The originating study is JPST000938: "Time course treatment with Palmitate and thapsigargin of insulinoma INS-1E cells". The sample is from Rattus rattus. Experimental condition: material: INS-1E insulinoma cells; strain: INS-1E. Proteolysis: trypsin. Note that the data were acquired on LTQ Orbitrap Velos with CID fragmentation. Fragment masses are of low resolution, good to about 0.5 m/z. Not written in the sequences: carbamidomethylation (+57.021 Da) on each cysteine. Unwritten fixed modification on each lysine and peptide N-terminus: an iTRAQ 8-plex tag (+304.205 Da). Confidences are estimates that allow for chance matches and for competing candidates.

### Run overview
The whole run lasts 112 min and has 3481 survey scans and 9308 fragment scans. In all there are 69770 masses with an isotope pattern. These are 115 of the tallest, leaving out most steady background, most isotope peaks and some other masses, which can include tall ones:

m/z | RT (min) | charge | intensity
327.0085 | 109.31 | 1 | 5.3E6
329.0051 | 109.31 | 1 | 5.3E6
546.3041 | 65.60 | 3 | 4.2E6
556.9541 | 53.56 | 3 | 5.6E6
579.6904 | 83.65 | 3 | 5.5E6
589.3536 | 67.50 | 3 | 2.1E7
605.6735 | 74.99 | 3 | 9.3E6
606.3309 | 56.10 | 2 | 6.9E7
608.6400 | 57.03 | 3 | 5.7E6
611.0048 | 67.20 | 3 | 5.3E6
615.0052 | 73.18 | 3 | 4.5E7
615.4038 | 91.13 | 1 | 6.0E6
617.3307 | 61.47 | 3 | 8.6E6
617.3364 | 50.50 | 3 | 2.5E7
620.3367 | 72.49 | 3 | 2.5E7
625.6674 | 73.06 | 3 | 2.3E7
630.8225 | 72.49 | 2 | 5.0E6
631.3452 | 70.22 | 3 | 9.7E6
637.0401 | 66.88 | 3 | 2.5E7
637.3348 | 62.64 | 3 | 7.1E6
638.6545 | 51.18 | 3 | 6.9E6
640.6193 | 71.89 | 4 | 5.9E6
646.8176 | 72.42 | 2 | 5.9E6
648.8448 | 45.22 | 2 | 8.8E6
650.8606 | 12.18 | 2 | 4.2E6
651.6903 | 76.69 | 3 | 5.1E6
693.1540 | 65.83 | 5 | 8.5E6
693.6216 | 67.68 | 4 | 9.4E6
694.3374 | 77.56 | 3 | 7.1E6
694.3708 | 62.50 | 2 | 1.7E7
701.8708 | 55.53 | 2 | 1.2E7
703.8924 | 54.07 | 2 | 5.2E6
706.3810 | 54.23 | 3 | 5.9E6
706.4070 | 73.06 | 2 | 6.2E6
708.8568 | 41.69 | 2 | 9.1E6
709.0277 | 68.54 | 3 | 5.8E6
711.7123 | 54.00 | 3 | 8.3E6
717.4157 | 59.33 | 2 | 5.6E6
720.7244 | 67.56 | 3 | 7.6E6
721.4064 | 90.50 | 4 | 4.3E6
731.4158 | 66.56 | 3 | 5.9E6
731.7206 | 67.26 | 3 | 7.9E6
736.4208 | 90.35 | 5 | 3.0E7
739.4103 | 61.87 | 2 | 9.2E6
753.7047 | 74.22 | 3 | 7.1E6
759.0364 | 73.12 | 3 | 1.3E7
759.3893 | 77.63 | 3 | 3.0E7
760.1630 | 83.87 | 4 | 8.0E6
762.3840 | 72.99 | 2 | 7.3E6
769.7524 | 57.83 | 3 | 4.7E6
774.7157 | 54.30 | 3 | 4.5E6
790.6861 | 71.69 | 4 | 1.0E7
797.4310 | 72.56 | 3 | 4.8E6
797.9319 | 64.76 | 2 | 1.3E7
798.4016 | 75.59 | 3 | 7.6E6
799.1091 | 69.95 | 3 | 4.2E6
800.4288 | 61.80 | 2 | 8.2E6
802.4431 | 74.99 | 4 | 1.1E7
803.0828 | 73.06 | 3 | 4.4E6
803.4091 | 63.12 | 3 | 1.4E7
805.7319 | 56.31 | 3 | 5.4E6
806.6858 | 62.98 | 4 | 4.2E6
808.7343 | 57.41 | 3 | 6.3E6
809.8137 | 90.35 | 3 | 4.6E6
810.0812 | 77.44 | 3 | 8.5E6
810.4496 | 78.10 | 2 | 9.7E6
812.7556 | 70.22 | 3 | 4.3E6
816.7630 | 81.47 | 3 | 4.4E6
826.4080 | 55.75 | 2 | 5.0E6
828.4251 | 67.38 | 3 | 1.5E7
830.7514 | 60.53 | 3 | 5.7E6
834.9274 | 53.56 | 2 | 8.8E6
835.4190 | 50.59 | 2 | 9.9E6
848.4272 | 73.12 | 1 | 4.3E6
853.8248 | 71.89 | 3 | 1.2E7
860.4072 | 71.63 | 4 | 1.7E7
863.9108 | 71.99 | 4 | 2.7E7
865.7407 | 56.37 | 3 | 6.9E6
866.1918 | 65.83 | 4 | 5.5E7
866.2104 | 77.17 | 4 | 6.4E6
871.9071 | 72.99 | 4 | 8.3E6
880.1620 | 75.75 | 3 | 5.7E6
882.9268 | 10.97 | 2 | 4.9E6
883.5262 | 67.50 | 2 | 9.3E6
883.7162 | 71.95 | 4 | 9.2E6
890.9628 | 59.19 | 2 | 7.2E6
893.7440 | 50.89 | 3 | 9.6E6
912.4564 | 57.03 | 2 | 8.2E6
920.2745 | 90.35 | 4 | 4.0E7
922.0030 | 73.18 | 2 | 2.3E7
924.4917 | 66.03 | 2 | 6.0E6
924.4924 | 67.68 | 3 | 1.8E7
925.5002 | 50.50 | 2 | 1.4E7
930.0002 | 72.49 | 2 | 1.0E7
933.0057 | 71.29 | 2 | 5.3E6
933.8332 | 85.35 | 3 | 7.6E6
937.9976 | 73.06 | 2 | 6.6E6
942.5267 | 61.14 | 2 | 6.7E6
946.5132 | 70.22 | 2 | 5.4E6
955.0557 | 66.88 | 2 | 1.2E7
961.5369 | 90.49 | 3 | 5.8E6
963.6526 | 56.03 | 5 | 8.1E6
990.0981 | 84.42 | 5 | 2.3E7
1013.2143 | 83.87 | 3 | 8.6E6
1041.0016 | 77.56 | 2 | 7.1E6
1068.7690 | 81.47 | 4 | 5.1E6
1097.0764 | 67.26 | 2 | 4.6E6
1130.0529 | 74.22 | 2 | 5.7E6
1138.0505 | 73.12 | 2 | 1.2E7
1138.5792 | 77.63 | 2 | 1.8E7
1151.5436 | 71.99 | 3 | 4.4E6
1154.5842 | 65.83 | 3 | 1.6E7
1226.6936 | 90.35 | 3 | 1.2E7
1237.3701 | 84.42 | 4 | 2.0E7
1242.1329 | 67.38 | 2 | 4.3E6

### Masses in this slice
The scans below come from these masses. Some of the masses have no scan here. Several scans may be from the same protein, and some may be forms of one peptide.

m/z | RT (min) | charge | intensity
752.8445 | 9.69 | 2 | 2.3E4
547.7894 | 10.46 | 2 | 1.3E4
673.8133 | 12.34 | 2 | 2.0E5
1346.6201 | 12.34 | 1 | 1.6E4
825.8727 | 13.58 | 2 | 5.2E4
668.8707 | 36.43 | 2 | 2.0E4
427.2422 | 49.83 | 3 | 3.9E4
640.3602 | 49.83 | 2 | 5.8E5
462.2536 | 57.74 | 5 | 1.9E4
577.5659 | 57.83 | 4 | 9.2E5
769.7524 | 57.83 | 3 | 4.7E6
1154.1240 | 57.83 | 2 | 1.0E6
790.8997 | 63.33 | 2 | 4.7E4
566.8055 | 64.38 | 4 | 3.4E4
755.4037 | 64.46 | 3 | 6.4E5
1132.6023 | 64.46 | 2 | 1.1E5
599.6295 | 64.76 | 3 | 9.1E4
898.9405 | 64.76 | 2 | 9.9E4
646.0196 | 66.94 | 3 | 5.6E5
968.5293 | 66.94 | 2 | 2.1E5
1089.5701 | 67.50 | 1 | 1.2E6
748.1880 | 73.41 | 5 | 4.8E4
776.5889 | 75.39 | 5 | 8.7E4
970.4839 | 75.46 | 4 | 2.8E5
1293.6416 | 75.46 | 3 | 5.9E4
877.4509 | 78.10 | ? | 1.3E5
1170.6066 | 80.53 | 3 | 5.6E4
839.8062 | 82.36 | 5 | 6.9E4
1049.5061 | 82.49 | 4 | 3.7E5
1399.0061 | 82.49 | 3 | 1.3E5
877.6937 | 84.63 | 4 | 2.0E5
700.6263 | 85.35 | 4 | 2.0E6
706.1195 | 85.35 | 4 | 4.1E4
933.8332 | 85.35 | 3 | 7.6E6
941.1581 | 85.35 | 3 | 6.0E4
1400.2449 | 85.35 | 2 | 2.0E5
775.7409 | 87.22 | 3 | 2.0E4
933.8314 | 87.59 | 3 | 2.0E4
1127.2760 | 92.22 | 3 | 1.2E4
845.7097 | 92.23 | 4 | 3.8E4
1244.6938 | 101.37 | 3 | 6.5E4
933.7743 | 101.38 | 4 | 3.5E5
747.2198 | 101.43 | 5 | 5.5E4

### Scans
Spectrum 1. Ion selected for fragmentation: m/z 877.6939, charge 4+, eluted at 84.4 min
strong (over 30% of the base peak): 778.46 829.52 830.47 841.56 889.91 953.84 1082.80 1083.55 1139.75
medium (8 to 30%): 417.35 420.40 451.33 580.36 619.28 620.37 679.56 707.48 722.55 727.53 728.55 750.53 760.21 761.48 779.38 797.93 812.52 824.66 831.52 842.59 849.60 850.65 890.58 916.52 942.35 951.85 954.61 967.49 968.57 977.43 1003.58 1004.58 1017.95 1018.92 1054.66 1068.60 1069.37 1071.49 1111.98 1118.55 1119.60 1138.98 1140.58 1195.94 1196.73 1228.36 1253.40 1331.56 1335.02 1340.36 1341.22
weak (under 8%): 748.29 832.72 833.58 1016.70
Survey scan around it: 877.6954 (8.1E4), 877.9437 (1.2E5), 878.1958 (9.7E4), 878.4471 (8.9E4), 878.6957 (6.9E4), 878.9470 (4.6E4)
Top candidate: QLQAYEVEYHVLQEELIDSSPLSDNQR
Estimated confidence: 99%
Marked peaks: 417.35 (y3); 619.28 (y5); 620.37 (y5 isotope); 727.53 (b4-H2O); 728.55 (b4-H2O isotope); 748.29 (y19+++); 829.52 (y7); 830.47 (y7 isotope); 889.91 (b12++); 890.58 (b5-H2O); 916.52 (y8); 953.84 (b13++); 1003.58 (y9); 1004.58 (y9 isotope); 1082.80 (b15++); 1118.55 (y10); 1119.60 (y10 isotope); 1195.94 (b17++); 1253.40 (b18++); 1340.36 (b20++)

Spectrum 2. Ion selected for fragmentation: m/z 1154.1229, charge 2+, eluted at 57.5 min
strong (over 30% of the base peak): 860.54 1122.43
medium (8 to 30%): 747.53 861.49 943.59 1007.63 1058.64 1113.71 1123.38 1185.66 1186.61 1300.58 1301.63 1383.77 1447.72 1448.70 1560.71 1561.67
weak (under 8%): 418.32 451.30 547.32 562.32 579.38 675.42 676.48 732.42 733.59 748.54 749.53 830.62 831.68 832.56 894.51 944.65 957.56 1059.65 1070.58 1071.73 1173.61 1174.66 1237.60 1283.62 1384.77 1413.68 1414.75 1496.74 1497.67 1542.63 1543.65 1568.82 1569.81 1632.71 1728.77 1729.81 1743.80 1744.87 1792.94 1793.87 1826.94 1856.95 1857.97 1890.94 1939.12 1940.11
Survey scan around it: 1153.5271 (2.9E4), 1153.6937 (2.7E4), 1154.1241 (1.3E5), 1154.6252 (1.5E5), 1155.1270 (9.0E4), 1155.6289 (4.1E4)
Top candidate: LEQGQPIDDLM[+15.9949]PAQK
Estimated confidence: 99%
Marked peaks: 418.32 (b1); 451.30 (y1); 547.32 (b2); 562.32 (y2-NH3); 579.38 (y2); 675.42 (b3); 676.48 (b3 isotope); 732.42 (b4); 733.59 (b4 isotope); 747.53 (y4); 748.54 (y4 isotope); 832.56 (a5); 860.54 (b5); 861.49 (b5 isotope); 894.51 (y5); 957.56 (b6); 1007.63 (y6); 1070.58 (b7); 1071.73 (b7 isotope); 1122.43 (y7); 1123.38 (y7 isotope); 1185.66 (b8); 1186.61 (b8 isotope); 1237.60 (y8); 1283.62 (b9-NH3); 1300.58 (b9); 1301.63 (b9 isotope); 1413.68 (b10); 1414.75 (b10 isotope); 1447.72 (y10); 1448.70 (y10 isotope); 1542.63 (b11-H2O); 1543.65 (b11-NH3); 1560.71 (b11); 1561.67 (b11 isotope); 1632.71 (y12); 1728.77 (b13); 1729.81 (b13 isotope); 1743.80 (y13-NH3); 1744.87 (y13-NH3 isotope); 1856.95 (b14); 1857.97 (b14 isotope)

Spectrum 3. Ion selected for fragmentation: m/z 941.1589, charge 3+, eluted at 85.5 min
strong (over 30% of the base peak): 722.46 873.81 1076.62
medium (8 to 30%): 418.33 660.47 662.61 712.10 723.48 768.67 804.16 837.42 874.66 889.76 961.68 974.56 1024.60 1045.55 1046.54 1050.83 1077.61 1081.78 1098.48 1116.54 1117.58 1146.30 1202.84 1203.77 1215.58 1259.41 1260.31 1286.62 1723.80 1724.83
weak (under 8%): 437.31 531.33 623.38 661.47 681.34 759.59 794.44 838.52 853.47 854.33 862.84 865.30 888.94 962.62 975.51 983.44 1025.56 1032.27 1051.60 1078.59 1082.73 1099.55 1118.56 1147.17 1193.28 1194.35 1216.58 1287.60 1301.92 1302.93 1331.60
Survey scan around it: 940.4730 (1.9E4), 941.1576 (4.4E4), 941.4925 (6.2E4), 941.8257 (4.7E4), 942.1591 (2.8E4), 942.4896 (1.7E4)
Top candidate: LLEVSDDPQVLAVAAHDVGEYVR with a sodium ion in place of a proton (+21.982 Da); the site is not settled
Estimated confidence: 90%
Marked peaks: 418.33 (b1); 437.31 (y3); 531.33 (b2); 623.38 (y5); 660.47 (b3); 661.47 (b3 isotope); 662.61 (b9++); 712.10 (b10++); 722.46 (y6); 723.48 (y6 isotope); 768.67 (b11++); 804.16 (b12++); 837.42 (y7); 838.52 (y7 isotope); 888.94 (b14++); 974.56 (y8); 975.51 (y8 isotope); 983.44 (b6); 1032.27 (y19++); 1045.55 (y9); 1046.54 (y9 isotope); 1050.83 (b17++); 1081.78 (y20++); 1098.48 (b7 or y10-H2O); 1116.54 (y10); 1117.58 (y10 isotope); 1146.30 (y21++); 1193.28 (b20++); 1202.84 (y22++); 1215.58 (y11); 1216.58 (y11 isotope); 1286.62 (y12); 1287.60 (y12 isotope); 1723.80 (y16); 1724.83 (y16 isotope)

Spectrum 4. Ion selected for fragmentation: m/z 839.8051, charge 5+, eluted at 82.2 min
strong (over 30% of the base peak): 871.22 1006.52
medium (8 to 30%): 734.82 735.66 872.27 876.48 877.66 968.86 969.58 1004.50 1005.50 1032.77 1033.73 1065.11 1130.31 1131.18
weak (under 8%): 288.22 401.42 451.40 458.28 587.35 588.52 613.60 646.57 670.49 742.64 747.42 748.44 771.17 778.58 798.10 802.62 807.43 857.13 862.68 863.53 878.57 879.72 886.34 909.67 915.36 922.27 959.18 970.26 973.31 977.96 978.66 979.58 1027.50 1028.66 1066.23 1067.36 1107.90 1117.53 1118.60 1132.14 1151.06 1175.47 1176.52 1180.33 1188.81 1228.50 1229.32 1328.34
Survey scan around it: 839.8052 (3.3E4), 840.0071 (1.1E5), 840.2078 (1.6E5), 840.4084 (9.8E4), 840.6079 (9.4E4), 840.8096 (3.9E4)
Top candidate: NTLQADAAHLESGQPVQCESDVIM[+15.9949]YIQECEGLIR
Estimated confidence: 99%
Marked peaks: 288.22 (y2); 401.42 (y3); 458.28 (y4); 587.35 (y5); 734.82 (b11++); 747.42 (y6); 748.44 (y6 isotope); 871.22 (b14++); 876.48 (y7); 968.86 (b16++); 1004.50 (y8); 1032.77 (b17++); 1117.53 (y9); 1130.31 (y18++); 1328.34 (b22++)

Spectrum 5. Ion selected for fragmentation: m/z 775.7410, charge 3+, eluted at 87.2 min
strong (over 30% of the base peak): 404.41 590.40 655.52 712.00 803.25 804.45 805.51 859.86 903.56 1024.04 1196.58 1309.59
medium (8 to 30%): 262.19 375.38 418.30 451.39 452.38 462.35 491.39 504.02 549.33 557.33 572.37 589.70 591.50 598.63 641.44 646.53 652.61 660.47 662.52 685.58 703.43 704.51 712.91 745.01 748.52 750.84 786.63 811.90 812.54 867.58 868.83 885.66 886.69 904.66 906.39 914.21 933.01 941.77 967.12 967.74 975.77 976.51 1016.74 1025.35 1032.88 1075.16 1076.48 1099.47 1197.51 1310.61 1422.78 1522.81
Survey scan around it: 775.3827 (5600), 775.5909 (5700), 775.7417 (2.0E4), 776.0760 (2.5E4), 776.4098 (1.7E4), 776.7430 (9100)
Top candidate: RELLRM[+31.9898]FHDSLSGGTGGR
Estimated confidence: 90%
Marked peaks: 504.02 (y14+++ or y6); 572.37 (b2-H2O); 590.40 (b2); 591.50 (b2 isotope); 703.43 (b3); 811.90 (y15++ or b10++); 868.83 (y16++); 906.39 (y10); 933.01 (y17++); 1076.48 (b17++)

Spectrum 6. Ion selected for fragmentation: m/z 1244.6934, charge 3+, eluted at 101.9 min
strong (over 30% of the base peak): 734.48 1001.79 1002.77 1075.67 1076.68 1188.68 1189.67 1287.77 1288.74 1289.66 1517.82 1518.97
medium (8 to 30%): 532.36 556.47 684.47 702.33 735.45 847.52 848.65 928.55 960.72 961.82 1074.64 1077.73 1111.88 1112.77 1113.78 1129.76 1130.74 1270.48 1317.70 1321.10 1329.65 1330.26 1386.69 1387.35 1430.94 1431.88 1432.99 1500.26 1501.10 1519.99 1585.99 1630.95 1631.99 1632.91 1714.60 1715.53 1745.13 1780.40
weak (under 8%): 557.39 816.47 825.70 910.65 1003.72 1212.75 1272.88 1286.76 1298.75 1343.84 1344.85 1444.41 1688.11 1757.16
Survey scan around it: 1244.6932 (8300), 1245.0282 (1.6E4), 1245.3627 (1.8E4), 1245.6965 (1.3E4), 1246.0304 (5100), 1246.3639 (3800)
Top candidate: NLSDLIDLVPSLCEDLLSSVDQPLKIAR
Estimated confidence: 99%
Marked peaks: 532.36 (b2); 734.48 (b4); 735.45 (b4 isotope); 847.52 (b5); 848.65 (b5 isotope); 928.55 (b14-H2O++); 960.72 (b6); 961.82 (b6 isotope); 1001.79 (y6); 1074.64 (y16++); 1075.67 (b7); 1076.68 (b7 isotope); 1111.88 (y7-H2O); 1112.77 (y7-NH3); 1113.78 (y7-NH3 isotope); 1129.76 (y7); 1130.74 (y7 isotope); 1188.68 (b8); 1272.88 (y20++); 1287.77 (b9); 1288.74 (b9 isotope); 1329.65 (y21++); 1343.84 (y9); 1344.85 (y9 isotope); 1386.69 (y22++); 1430.94 (y10); 1431.88 (y10 isotope); 1500.26 (y24++); 1517.82 (y11); 1630.95 (y12); 1745.13 (b13)

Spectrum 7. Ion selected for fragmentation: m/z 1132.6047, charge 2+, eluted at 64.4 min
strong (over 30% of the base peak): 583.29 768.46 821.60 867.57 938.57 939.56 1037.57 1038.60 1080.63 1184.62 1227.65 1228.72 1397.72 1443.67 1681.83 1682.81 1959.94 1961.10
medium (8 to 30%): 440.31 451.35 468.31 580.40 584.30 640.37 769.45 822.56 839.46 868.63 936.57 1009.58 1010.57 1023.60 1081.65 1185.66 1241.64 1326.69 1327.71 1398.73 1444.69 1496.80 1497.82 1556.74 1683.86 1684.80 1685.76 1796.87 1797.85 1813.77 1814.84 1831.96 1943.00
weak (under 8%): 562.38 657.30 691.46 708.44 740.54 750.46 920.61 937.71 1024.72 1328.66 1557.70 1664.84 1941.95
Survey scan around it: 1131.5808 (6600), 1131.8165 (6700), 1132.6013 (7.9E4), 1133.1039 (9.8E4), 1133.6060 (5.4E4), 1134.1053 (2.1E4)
Top candidate: YDGQVAVFGSDLQEK
Estimated confidence: 99%
Marked peaks: 440.31 (a1); 451.35 (y1); 468.31 (b1); 562.38 (y2-H2O); 580.40 (y2); 583.29 (b2); 584.30 (b2 isotope); 640.37 (b3); 691.46 (y3-NH3); 708.44 (y3); 750.46 (b4-H2O); 768.46 (b4); 769.45 (b4 isotope); 821.60 (y4); 822.56 (y4 isotope); 839.46 (a5); 867.57 (b5); 868.63 (b5 isotope); 920.61 (b6-H2O); 936.57 (y5); 937.71 (y5 isotope); 938.57 (b6); 939.56 (b6 isotope); 1009.58 (a7); 1023.60 (y6); 1024.72 (y6 isotope); 1037.57 (b7); 1038.60 (b7 isotope); 1080.63 (y7); 1081.65 (y7 isotope); 1184.62 (b8); 1185.66 (b8 isotope); 1227.65 (y8); 1228.72 (y8 isotope); 1241.64 (b9); 1326.69 (y9); 1327.71 (y9 isotope); 1328.66 (b10); 1397.72 (y10); 1398.73 (y10 isotope); 1443.67 (b11); 1444.69 (b11 isotope); 1496.80 (y11); 1497.82 (y11 isotope); 1556.74 (b12); 1557.70 (b12 isotope); 1664.84 (y13-NH3); 1681.83 (y13); 1682.81 (y13 isotope); 1796.87 (y14 or b14-NH3); 1813.77 (b14); 1814.84 (b14 isotope)

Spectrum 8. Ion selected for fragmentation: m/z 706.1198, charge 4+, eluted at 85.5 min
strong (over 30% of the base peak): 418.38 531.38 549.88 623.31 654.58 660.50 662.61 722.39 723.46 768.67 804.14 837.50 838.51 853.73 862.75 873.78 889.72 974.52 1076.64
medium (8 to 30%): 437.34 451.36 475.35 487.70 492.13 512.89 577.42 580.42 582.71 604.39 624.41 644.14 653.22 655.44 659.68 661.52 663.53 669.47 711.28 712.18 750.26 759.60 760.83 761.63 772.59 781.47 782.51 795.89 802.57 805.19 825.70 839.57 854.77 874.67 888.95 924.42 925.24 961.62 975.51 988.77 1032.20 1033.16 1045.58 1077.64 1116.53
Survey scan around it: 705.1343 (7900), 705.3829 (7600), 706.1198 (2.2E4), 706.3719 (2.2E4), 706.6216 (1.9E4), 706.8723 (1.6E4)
Top candidate: not identified

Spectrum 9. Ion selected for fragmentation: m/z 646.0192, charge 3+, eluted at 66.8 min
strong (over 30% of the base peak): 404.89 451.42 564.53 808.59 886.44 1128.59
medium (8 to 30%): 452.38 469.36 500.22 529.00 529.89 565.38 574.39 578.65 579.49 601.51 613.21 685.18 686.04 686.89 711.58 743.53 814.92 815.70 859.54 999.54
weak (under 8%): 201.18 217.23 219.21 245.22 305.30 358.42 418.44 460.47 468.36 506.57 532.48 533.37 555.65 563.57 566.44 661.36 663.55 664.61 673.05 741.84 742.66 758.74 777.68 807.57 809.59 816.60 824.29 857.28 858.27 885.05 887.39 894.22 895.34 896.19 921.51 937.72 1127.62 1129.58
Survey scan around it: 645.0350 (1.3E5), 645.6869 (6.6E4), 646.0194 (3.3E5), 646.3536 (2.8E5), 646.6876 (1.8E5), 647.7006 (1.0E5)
Top candidate: YSDTDIEPFLK
Estimated confidence: 99%
Marked peaks: 404.89 (y4++); 451.42 (y1); 452.38 (y1 isotope); 468.36 (b1); 469.36 (y5++); 500.22 (b6++); 564.53 (y2); 565.38 (y2 isotope); 574.39 (y7-H2O++); 613.21 (b8++); 686.89 (b9++); 711.58 (y3); 743.53 (b10++); 808.59 (y4); 809.59 (y4 isotope); 886.44 (b5); 887.39 (b5 isotope); 937.72 (y5); 999.54 (b6); 1128.59 (b7); 1129.58 (b7 isotope)

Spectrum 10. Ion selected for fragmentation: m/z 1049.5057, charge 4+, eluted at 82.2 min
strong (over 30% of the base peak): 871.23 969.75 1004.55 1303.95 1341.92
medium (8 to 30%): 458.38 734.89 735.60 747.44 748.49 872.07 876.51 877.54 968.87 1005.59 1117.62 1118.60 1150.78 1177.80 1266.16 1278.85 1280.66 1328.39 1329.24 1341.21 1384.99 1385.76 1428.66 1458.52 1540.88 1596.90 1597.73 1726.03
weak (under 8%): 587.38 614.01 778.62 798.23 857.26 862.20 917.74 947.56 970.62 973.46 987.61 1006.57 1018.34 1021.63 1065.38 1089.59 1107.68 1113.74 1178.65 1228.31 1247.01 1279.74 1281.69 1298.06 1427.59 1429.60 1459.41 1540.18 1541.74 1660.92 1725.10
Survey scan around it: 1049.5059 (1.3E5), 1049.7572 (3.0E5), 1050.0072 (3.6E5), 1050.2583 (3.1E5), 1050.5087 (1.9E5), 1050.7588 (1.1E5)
The same neutral mass as scan 4, in a different charge state and at about the same time. Recurring here: that scan's b14++, b22++, y4, y5, y6, y7, y8 and y9.
Top candidate: NTLQADAAHLESGQPVQCESDVIM[+15.9949]YIQECEGLIR
Estimated confidence: 99%
Marked peaks: 458.38 (y4); 587.38 (y5); 614.01 (b9++); 734.89 (b11++); 747.44 (y6); 748.49 (y6 isotope); 778.62 (b12++); 871.23 (b14++); 876.51 (y7); 877.54 (y7 isotope); 947.56 (b6); 987.61 (y8-NH3); 1004.55 (y8); 1005.59 (y8 isotope); 1089.59 (b8); 1117.62 (y9); 1118.60 (y9 isotope); 1177.80 (b19++); 1228.31 (y20++); 1278.85 (b21++); 1280.66 (y10); 1281.69 (y10 isotope); 1328.39 (b22++); 1384.99 (b23++); 1427.59 (y11); 1428.66 (y24++); 1458.52 (b24++); 1540.88 (y12); 1541.74 (y12 isotope); 1725.10 (b28++)

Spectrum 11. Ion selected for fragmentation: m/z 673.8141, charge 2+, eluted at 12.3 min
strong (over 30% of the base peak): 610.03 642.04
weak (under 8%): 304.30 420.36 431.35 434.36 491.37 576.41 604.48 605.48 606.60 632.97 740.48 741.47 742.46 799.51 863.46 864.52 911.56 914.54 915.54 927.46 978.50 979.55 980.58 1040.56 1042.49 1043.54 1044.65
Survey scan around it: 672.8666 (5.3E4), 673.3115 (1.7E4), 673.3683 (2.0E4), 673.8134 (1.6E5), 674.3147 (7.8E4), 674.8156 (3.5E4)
Top candidate: DM[+15.9949]SM[+15.9949]LEER
Estimated confidence: 90%
Marked peaks: 304.30 (y2); 420.36 (b1); 914.54 (b5); 1043.54 (b6); 1044.65 (b6 isotope)

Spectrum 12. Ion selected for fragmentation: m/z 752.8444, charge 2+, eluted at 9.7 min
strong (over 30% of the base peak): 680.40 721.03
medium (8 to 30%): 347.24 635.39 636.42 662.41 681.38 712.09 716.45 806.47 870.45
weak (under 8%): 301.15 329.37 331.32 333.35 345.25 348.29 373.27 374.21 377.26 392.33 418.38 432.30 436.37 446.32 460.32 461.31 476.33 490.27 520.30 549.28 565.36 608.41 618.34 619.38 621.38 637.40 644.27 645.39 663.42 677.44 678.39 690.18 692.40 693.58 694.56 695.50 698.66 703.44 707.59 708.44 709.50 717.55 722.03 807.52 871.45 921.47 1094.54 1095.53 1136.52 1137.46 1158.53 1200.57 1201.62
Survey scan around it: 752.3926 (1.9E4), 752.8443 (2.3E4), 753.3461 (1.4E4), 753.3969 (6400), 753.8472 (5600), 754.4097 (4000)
Top candidate: SQDSM[+15.9949]SSDTAR
Estimated confidence: 90%
Marked peaks: 347.24 (y3); 392.33 (b1); 520.30 (b2); 635.39 (b3); 636.42 (y6); 637.40 (y6 isotope); 694.56 (a4); 870.45 (y8); 871.45 (y8 isotope); 1158.53 (b8)

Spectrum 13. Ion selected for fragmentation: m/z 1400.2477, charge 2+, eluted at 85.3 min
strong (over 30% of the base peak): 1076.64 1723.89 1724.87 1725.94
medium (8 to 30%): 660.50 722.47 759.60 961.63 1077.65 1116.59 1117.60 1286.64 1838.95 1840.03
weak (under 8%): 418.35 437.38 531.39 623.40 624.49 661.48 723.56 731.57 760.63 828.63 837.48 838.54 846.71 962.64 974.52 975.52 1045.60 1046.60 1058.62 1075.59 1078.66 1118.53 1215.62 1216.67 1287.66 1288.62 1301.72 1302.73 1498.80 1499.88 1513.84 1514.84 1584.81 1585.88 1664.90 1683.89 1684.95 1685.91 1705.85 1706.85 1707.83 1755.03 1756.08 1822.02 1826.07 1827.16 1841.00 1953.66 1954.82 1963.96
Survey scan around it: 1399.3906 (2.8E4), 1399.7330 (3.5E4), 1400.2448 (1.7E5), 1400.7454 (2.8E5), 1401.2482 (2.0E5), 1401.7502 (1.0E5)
Relative to scan 3, this peptide measures about 21.97 Da lighter. Recurring here: that scan's y6, y7, y8, y9, y10, y11, y12 and y16. Shifted by that mass: scan 3's b6 to 961.63.
Top candidate: LLEVSDDPQVLAVAAHDVGEYVR
Estimated confidence: 99%
Marked peaks: 418.35 (b1); 437.38 (y3); 531.39 (b2); 623.40 (y5); 660.50 (b3); 661.48 (b3 isotope); 722.47 (y6); 723.56 (y6 isotope); 731.57 (a4); 759.60 (b4); 760.63 (b4 isotope); 828.63 (b5-H2O); 837.48 (y7); 838.54 (y7 isotope); 961.63 (b6); 962.64 (b6 isotope); 974.52 (y8); 975.52 (y8 isotope); 1045.60 (y9); 1046.60 (y9 isotope); 1058.62 (b7-H2O); 1076.64 (b7); 1077.65 (b7 isotope); 1116.59 (y10); 1117.60 (y10 isotope); 1215.62 (y11); 1216.67 (y11 isotope); 1286.64 (y12); 1287.66 (y12 isotope); 1301.72 (b9); 1302.73 (b9 isotope); 1498.80 (y14); 1513.84 (b11); 1514.84 (b11 isotope); 1584.81 (b12); 1585.88 (b12 isotope); 1683.89 (b13); 1684.95 (b13 isotope); 1723.89 (y16); 1724.87 (y16 isotope); 1755.03 (b14); 1756.08 (b14 isotope); 1826.07 (b15); 1827.16 (b15 isotope); 1838.95 (y17); 1840.03 (y17 isotope)

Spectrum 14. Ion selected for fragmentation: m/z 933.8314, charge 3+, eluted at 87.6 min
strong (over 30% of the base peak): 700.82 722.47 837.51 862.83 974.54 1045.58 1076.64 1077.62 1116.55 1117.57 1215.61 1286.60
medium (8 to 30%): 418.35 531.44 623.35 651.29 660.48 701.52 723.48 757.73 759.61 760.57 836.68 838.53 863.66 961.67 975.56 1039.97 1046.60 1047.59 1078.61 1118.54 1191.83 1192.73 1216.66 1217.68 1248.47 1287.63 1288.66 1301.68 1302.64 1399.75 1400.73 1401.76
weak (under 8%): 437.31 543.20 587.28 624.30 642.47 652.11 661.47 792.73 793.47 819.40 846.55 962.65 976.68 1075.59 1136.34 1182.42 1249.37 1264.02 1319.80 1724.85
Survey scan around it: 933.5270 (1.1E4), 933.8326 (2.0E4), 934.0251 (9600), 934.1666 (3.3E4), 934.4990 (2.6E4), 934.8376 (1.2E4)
Same neutral mass as scan 13, at another charge, but 2 min later. Shared peaks include that scan's y5, y6, y7, y8, y9, y10, y11 and y12.
Top candidate: LLEVSDDPQVLAVAAHDVGEYVR
Estimated confidence: 99%
Marked peaks: 418.35 (b1); 437.31 (y3); 531.44 (b2); 543.20 (y15+++); 623.35 (y5); 642.47 (b3-H2O); 660.48 (b3); 661.47 (b3 isotope); 700.82 (y13++); 722.47 (y6); 723.48 (y6 isotope); 757.73 (b11++); 759.61 (b4); 760.57 (b4 isotope); 819.40 (y7-H2O); 837.51 (y7); 838.53 (y7 isotope); 846.55 (b5); 862.83 (y16++); 961.67 (b6); 962.65 (b6 isotope); 974.54 (y8); 975.56 (y8 isotope); 1039.97 (b17++); 1045.58 (y9); 1046.60 (y9 isotope); 1076.64 (b7); 1077.62 (b7 isotope); 1116.55 (y10); 1117.57 (y10 isotope); 1182.42 (b20++); 1191.83 (y22++); 1215.61 (y11); 1216.66 (y11 isotope); 1264.02 (b21++); 1286.60 (y12); 1287.63 (y12 isotope); 1301.68 (b9); 1302.64 (b9 isotope); 1399.75 (y13); 1400.73 (b10); 1401.76 (b10 isotope)

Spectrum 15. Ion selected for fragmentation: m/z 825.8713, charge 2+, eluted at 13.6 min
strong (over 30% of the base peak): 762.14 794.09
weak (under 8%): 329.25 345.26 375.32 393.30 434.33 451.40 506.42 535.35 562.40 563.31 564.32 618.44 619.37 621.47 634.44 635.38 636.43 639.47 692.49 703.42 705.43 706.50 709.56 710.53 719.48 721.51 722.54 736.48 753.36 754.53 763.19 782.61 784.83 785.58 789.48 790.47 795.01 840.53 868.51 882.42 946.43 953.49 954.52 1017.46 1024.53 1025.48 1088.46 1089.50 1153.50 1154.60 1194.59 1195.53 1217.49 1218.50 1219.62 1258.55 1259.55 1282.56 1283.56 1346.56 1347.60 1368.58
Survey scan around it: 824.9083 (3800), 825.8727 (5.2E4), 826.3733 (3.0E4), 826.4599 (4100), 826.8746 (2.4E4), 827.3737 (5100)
Top candidate: EEAAYM[+15.9949]QDM[+15.9949]AR
Estimated confidence: 90%
Marked peaks: 393.30 (y3); 434.33 (b1); 563.31 (b2); 564.32 (b2 isotope); 618.44 (y5-H2O); 634.44 (b3); 635.38 (b3 isotope); 705.43 (b4); 706.50 (b4 isotope); 868.51 (b5); 1088.46 (y9); 1217.49 (y10); 1258.55 (b8); 1259.55 (b8 isotope)

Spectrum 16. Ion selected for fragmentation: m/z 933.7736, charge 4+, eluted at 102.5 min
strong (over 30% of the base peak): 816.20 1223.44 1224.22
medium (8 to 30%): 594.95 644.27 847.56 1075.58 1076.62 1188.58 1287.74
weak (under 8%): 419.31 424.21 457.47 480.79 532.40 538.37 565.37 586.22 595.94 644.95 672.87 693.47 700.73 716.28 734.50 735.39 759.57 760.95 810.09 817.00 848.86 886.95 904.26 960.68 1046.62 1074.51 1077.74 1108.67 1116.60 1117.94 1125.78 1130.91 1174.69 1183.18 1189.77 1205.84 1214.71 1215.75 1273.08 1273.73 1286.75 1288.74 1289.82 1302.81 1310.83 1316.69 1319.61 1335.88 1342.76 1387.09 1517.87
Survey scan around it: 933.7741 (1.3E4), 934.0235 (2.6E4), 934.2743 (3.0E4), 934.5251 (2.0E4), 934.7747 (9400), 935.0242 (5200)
The same neutral mass as scan 6, at another charge. Shared peaks include that scan's b4, b5, b6, b7, b8, b9, y16++ and y20++.
Top candidate: NLSDLIDLVPSLCEDLLSSVDQPLKIAR
Estimated confidence: 99%
Marked peaks: 419.31 (b1); 532.40 (b2); 538.37 (b7++); 594.95 (b8++); 644.27 (b9++); 734.50 (b4); 735.39 (b4 isotope); 816.20 (y12++ or y19+++); 847.56 (b5); 848.86 (y20+++); 960.68 (b6); 1074.51 (y16++); 1075.58 (b7); 1076.62 (b7 isotope); 1174.69 (y18++); 1188.58 (b8); 1189.77 (b8 isotope); 1223.44 (y19++); 1273.08 (y20++); 1287.74 (b9); 1288.74 (b9 isotope)

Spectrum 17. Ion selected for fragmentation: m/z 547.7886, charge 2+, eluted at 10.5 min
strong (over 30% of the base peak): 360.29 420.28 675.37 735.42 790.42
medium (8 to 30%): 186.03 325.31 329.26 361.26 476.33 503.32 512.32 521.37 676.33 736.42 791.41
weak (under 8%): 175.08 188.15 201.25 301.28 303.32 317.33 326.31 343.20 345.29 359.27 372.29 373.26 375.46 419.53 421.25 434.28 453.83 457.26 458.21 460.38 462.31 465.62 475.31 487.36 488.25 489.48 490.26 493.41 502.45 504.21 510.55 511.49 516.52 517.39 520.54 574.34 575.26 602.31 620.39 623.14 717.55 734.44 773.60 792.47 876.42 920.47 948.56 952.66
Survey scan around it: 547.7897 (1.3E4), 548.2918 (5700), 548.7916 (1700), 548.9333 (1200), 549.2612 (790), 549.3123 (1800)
Top candidate: DTVDGQR
Estimated confidence: 99%
Marked peaks: 175.08 (y1); 303.32 (y2); 329.26 (y6-H2O++); 343.20 (y3-NH3); 360.29 (y3); 361.26 (y3 isotope); 420.28 (b1); 421.25 (b1 isotope); 457.26 (y4-H2O); 475.31 (y4); 493.41 (a2); 503.32 (b2-H2O); 521.37 (b2); 574.34 (y5); 602.31 (b3-H2O); 620.39 (b3); 675.37 (y6); 676.33 (y6 isotope); 735.42 (b4); 736.42 (b4 isotope); 792.47 (b5); 920.47 (b6)

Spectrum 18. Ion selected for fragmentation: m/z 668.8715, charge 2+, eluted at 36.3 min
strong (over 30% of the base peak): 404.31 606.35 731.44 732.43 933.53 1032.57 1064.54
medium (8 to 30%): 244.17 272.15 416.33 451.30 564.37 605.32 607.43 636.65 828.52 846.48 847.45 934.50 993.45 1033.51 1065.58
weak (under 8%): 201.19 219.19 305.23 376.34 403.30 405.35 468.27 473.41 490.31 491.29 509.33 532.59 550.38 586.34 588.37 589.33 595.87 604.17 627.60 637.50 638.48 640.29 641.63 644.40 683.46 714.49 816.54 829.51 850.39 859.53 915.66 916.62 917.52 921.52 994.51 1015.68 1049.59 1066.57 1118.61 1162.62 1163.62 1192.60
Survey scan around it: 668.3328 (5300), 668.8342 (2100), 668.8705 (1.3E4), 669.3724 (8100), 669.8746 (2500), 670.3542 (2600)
Top candidate: VSDSVEQLR
Estimated confidence: 99%
Marked peaks: 376.34 (a1); 404.31 (b1); 405.35 (b1 isotope); 416.33 (y3); 473.41 (b2-H2O); 491.29 (b2); 588.37 (b3-H2O); 606.35 (b3); 607.43 (b3 isotope); 644.40 (y5); 714.49 (y6-NH3); 731.44 (y6); 732.43 (y6 isotope); 828.52 (y7-H2O); 846.48 (y7); 847.45 (y7 isotope); 921.52 (b6); 933.53 (y8); 934.50 (y8 isotope); 1032.57 (b7-NH3); 1033.51 (b7-NH3 isotope); 1049.59 (b7); 1162.62 (b8); 1163.62 (b8 isotope)

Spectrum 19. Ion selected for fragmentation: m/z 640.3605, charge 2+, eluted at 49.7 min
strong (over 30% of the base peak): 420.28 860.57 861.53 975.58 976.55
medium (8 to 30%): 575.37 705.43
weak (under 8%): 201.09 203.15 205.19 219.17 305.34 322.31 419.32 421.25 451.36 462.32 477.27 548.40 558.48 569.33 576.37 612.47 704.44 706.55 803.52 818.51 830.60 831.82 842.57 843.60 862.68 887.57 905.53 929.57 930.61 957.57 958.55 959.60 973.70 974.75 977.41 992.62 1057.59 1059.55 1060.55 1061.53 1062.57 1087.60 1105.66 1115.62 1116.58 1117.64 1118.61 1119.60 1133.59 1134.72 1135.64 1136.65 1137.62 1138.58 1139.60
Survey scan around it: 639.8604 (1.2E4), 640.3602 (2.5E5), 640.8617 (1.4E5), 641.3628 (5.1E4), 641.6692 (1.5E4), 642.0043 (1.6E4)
Top candidate: N[+0.9840]GVELSSLR
Estimated confidence: 99%
Marked peaks: 420.28 (b1); 421.25 (b1 isotope); 462.32 (y4); 477.27 (b2); 575.37 (y5); 576.37 (b3); 704.44 (y6); 705.43 (b4); 706.55 (b4 isotope); 818.51 (b5); 842.57 (y8-H2O); 860.57 (y8); 861.53 (y8 isotope); 975.58 (b7-NH3); 976.55 (b7-NH3 isotope)

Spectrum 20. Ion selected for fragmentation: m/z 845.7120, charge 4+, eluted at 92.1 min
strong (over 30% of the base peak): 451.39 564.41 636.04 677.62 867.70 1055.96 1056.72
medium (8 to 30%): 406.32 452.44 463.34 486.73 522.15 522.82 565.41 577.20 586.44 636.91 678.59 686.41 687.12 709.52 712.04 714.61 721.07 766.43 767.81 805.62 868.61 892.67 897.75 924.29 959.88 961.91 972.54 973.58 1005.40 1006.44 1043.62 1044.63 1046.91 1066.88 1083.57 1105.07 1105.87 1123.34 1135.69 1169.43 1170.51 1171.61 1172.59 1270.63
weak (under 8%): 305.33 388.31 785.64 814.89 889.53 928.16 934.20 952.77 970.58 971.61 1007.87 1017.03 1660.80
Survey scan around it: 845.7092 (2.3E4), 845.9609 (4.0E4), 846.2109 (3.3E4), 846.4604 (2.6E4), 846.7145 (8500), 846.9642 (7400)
Top candidate: TGPPGEEAQVTSQFIADVIENSQIIK
Estimated confidence: 99%
Marked peaks: 406.32 (b1); 451.39 (y1); 452.44 (y1 isotope); 463.34 (b2); 564.41 (y2); 565.41 (y2 isotope); 586.44 (b9++); 636.04 (b10++); 677.62 (y3); 678.59 (y3 isotope); 686.41 (a5 or b11++); 714.61 (b5); 805.62 (y4); 867.70 (b14++); 892.67 (y5); 897.75 (y13++); 924.29 (b15++); 952.77 (y14-H2O++); 959.88 (b16++); 961.91 (y14++); 972.54 (b7); 973.58 (b7 isotope); 1005.40 (y15++); 1017.03 (b17++); 1043.62 (b8); 1044.63 (b8 isotope); 1055.96 (y16++); 1066.88 (b18++); 1105.07 (y17++); 1123.34 (b19++); 1135.69 (y7); 1169.43 (y18++); 1171.61 (b9); 1172.59 (b9 isotope); 1270.63 (b10)

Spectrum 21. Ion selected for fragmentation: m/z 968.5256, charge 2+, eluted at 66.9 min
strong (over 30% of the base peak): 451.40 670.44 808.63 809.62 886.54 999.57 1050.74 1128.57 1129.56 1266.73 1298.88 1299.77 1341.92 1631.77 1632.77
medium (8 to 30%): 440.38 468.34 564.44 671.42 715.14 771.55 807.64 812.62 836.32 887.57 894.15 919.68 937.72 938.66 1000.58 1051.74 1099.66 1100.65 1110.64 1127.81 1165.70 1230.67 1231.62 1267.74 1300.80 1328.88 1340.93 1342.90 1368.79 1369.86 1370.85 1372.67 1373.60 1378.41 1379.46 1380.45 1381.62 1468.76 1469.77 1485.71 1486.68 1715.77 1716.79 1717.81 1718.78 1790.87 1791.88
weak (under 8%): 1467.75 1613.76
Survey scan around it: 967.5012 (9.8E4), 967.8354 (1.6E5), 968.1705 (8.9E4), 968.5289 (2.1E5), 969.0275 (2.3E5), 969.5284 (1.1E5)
Same neutral mass as scan 9, at another charge and at about the same time. The peaks in common include that scan's b1, b5, b6, b7, y1, y2, y4 and y5.
Top candidate: YSDTDIEPFLK
Estimated confidence: 99%
Marked peaks: 440.38 (a1); 451.40 (y1); 468.34 (b1); 564.44 (y2); 670.44 (b3); 671.42 (b3 isotope); 771.55 (b4); 808.63 (y4); 809.62 (y4 isotope); 886.54 (b5); 887.57 (b5 isotope); 919.68 (y5-H2O); 937.72 (y5); 938.66 (y5 isotope); 999.57 (b6); 1000.58 (b6 isotope); 1050.74 (y6); 1051.74 (y6 isotope); 1110.64 (b7-H2O); 1128.57 (b7); 1129.56 (b7 isotope); 1165.70 (y7); 1266.73 (y8); 1267.74 (y8 isotope); 1372.67 (b9); 1373.60 (b9 isotope); 1467.75 (b10-H2O); 1468.76 (y10); 1469.77 (y10 isotope); 1485.71 (b10); 1486.68 (b10 isotope)

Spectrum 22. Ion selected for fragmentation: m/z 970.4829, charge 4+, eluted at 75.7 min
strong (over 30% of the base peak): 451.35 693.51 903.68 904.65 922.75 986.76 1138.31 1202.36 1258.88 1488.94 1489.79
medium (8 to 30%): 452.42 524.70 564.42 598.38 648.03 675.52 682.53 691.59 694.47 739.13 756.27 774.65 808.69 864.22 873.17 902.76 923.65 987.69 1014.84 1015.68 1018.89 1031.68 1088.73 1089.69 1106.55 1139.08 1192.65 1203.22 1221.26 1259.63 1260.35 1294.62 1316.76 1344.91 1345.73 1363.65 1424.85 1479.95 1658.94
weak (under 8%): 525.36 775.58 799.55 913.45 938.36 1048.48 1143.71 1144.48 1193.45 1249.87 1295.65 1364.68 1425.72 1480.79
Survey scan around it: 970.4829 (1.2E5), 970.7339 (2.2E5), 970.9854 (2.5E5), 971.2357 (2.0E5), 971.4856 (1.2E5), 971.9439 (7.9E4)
Top candidate: HGFETGDFVSFSEVQGM[+15.9949]VQLN[+0.9840]GCQPIEIK
Estimated confidence: 90%
Marked peaks: 451.35 (y1); 524.70 (b7++); 564.42 (y2); 598.38 (b8++); 648.03 (b9++); 675.52 (y3-H2O); 682.53 (y9++ or b10-H2O++); 691.59 (b10++); 693.51 (y3); 694.47 (y3 isotope); 739.13 (y10++); 808.69 (b12++); 873.17 (b13++); 903.68 (y5); 904.65 (y5 isotope); 913.45 (b14-H2O++); 922.75 (b14++); 986.76 (b15++); 1018.89 (y15++); 1031.68 (y6); 1048.48 (b7); 1088.73 (b17++); 1138.31 (b18++); 1202.36 (b19++); 1258.88 (b20++); 1294.62 (b9); 1295.65 (b9 isotope); 1344.91 (b22++); 1363.65 (b10-H2O or y9); 1424.85 (b23++); 1479.95 (b24-H2O++); 1488.94 (b24++)

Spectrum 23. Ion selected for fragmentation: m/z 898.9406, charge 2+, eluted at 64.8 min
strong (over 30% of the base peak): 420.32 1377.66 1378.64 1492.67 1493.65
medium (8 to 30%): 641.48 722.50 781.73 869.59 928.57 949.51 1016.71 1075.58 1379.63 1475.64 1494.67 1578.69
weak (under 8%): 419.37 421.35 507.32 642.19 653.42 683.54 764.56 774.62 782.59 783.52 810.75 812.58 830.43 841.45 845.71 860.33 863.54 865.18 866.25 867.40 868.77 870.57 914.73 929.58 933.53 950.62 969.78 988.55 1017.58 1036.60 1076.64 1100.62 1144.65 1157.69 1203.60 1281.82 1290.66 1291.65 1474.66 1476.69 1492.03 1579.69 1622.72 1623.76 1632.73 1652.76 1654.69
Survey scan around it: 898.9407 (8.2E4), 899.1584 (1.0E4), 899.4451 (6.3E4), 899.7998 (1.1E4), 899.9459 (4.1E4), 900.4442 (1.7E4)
Top candidate: N[+0.9840]SSQFFQSYVER
Estimated confidence: 98%
Marked peaks: 420.32 (b1); 421.35 (b1 isotope); 507.32 (b2); 653.42 (y5); 722.50 (b4); 764.56 (y6-NH3); 781.73 (y6); 782.59 (y6 isotope); 841.45 (a5); 869.59 (b5); 870.57 (b5 isotope); 928.57 (y7); 929.58 (y7 isotope); 988.55 (a6); 1016.71 (b6); 1017.58 (b6 isotope); 1075.58 (y8); 1076.64 (y8 isotope); 1144.65 (b7); 1290.66 (y10); 1291.65 (y10 isotope); 1377.66 (y11); 1378.64 (y11 isotope); 1475.64 (b10-H2O); 1622.72 (b11); 1623.76 (b11 isotope)

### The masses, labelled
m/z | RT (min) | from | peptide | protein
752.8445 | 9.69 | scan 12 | SQDSM[+15.9949]SSDTAR | Mcm3
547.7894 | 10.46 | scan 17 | DTVDGQR | Gripap1
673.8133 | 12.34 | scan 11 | DM[+15.9949]SM[+15.9949]LEER | Ckap5
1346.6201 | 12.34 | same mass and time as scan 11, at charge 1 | DM[+15.9949]SM[+15.9949]LEER | Ckap5
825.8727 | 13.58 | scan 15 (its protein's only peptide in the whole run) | EEAAYM[+15.9949]QDM[+15.9949]AR | Adck5 (rests on one peptide)
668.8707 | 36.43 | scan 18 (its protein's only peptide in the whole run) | VSDSVEQLR | Tomm34 (rests on one peptide)
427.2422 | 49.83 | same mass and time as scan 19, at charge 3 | N[+0.9840]GVELSSLR | Gripap1
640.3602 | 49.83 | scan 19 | N[+0.9840]GVELSSLR | Gripap1
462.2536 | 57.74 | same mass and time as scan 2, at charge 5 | LEQGQPIDDLM[+15.9949]PAQK | Ckb
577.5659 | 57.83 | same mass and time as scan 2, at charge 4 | LEQGQPIDDLM[+15.9949]PAQK | Ckb
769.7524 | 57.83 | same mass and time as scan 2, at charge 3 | LEQGQPIDDLM[+15.9949]PAQK | Ckb
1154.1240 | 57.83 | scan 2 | LEQGQPIDDLM[+15.9949]PAQK | Ckb
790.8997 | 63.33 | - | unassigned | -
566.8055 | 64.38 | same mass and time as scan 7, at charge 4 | YDGQVAVFGSDLQEK | Uba1
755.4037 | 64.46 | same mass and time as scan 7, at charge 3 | YDGQVAVFGSDLQEK | Uba1
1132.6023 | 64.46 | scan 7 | YDGQVAVFGSDLQEK | Uba1
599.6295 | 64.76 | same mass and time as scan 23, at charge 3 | N[+0.9840]SSQFFQSYVER | Ckap5
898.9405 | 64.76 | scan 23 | N[+0.9840]SSQFFQSYVER | Ckap5
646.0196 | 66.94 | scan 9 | YSDTDIEPFLK | Ckap5
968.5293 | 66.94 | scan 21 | YSDTDIEPFLK | Ckap5
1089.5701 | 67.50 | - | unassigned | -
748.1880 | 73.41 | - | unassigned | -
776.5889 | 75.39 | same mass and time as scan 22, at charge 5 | HGFETGDFVSFSEVQGM[+15.9949]VQLN[+0.9840]GCQPIEIK | Uba1
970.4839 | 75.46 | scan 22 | HGFETGDFVSFSEVQGM[+15.9949]VQLN[+0.9840]GCQPIEIK | Uba1
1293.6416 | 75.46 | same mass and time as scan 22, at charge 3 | HGFETGDFVSFSEVQGM[+15.9949]VQLN[+0.9840]GCQPIEIK | Uba1
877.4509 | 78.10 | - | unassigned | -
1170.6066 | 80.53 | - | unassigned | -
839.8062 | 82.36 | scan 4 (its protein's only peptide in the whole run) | NTLQADAAHLESGQPVQCESDVIM[+15.9949]YIQECEGLIR | Macf1 (rests on one peptide)
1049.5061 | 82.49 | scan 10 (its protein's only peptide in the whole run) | NTLQADAAHLESGQPVQCESDVIM[+15.9949]YIQECEGLIR | Macf1 (rests on one peptide)
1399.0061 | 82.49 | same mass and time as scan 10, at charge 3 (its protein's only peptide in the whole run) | NTLQADAAHLESGQPVQCESDVIM[+15.9949]YIQECEGLIR | Macf1 (rests on one peptide)
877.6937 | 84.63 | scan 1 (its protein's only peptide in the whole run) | QLQAYEVEYHVLQEELIDSSPLSDNQR | Tbc1d1 (rests on one peptide)
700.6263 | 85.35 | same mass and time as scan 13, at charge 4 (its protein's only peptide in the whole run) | LLEVSDDPQVLAVAAHDVGEYVR | Atp6v1h (rests on one peptide)
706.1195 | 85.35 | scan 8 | unassigned | -
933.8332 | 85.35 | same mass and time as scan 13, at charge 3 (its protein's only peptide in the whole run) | LLEVSDDPQVLAVAAHDVGEYVR | Atp6v1h (rests on one peptide)
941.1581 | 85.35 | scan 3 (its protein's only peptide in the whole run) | LLEVSDDPQVLAVAAHDVGEYVR with a sodium ion in place of a proton (+21.982 Da) (unlocalised) | Atp6v1h (rests on one peptide)
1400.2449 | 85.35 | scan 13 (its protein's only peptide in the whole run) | LLEVSDDPQVLAVAAHDVGEYVR | Atp6v1h (rests on one peptide)
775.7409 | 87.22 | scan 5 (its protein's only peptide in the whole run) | RELLRM[+31.9898]FHDSLSGGTGGR | Ints5 (rests on one peptide)
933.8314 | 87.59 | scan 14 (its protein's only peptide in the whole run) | LLEVSDDPQVLAVAAHDVGEYVR | Atp6v1h (rests on one peptide)
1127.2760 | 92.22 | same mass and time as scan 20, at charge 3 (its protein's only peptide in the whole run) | TGPPGEEAQVTSQFIADVIENSQIIK | Exosc8 (rests on one peptide)
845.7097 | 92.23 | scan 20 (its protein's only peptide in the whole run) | TGPPGEEAQVTSQFIADVIENSQIIK | Exosc8 (rests on one peptide)
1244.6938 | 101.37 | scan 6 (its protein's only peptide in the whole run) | NLSDLIDLVPSLCEDLLSSVDQPLKIAR | Capzb (rests on one peptide)
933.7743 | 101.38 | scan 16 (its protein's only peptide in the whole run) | NLSDLIDLVPSLCEDLLSSVDQPLKIAR | Capzb (rests on one peptide)
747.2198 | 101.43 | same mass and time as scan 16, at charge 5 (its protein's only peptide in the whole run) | NLSDLIDLVPSLCEDLLSSVDQPLKIAR | Capzb (rests on one peptide)

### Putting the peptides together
- Scans 7 and 22: 2 peptides of Ubiquitin-like modifier-activating enzyme 1 (Uba1, Q5U300, Rattus norvegicus). These scans cover residues 240-268 and 451-465 of its 1058 residues.
- Scans 9, 11, 21 and 23: 3 peptides of Cytoskeleton-associated protein 5 (Ckap5, A0A8I6ALB1, Rattus norvegicus). These scans cover residues 1412-1419 and 1868-1890 of its 2040 residues.
- Scans 17 and 19: 2 peptides of GRIP1-associated protein 1 (Gripap1, Q9JHZ4, Rattus norvegicus). These scans cover residues 34-42 and 591-597 of its 837 residues.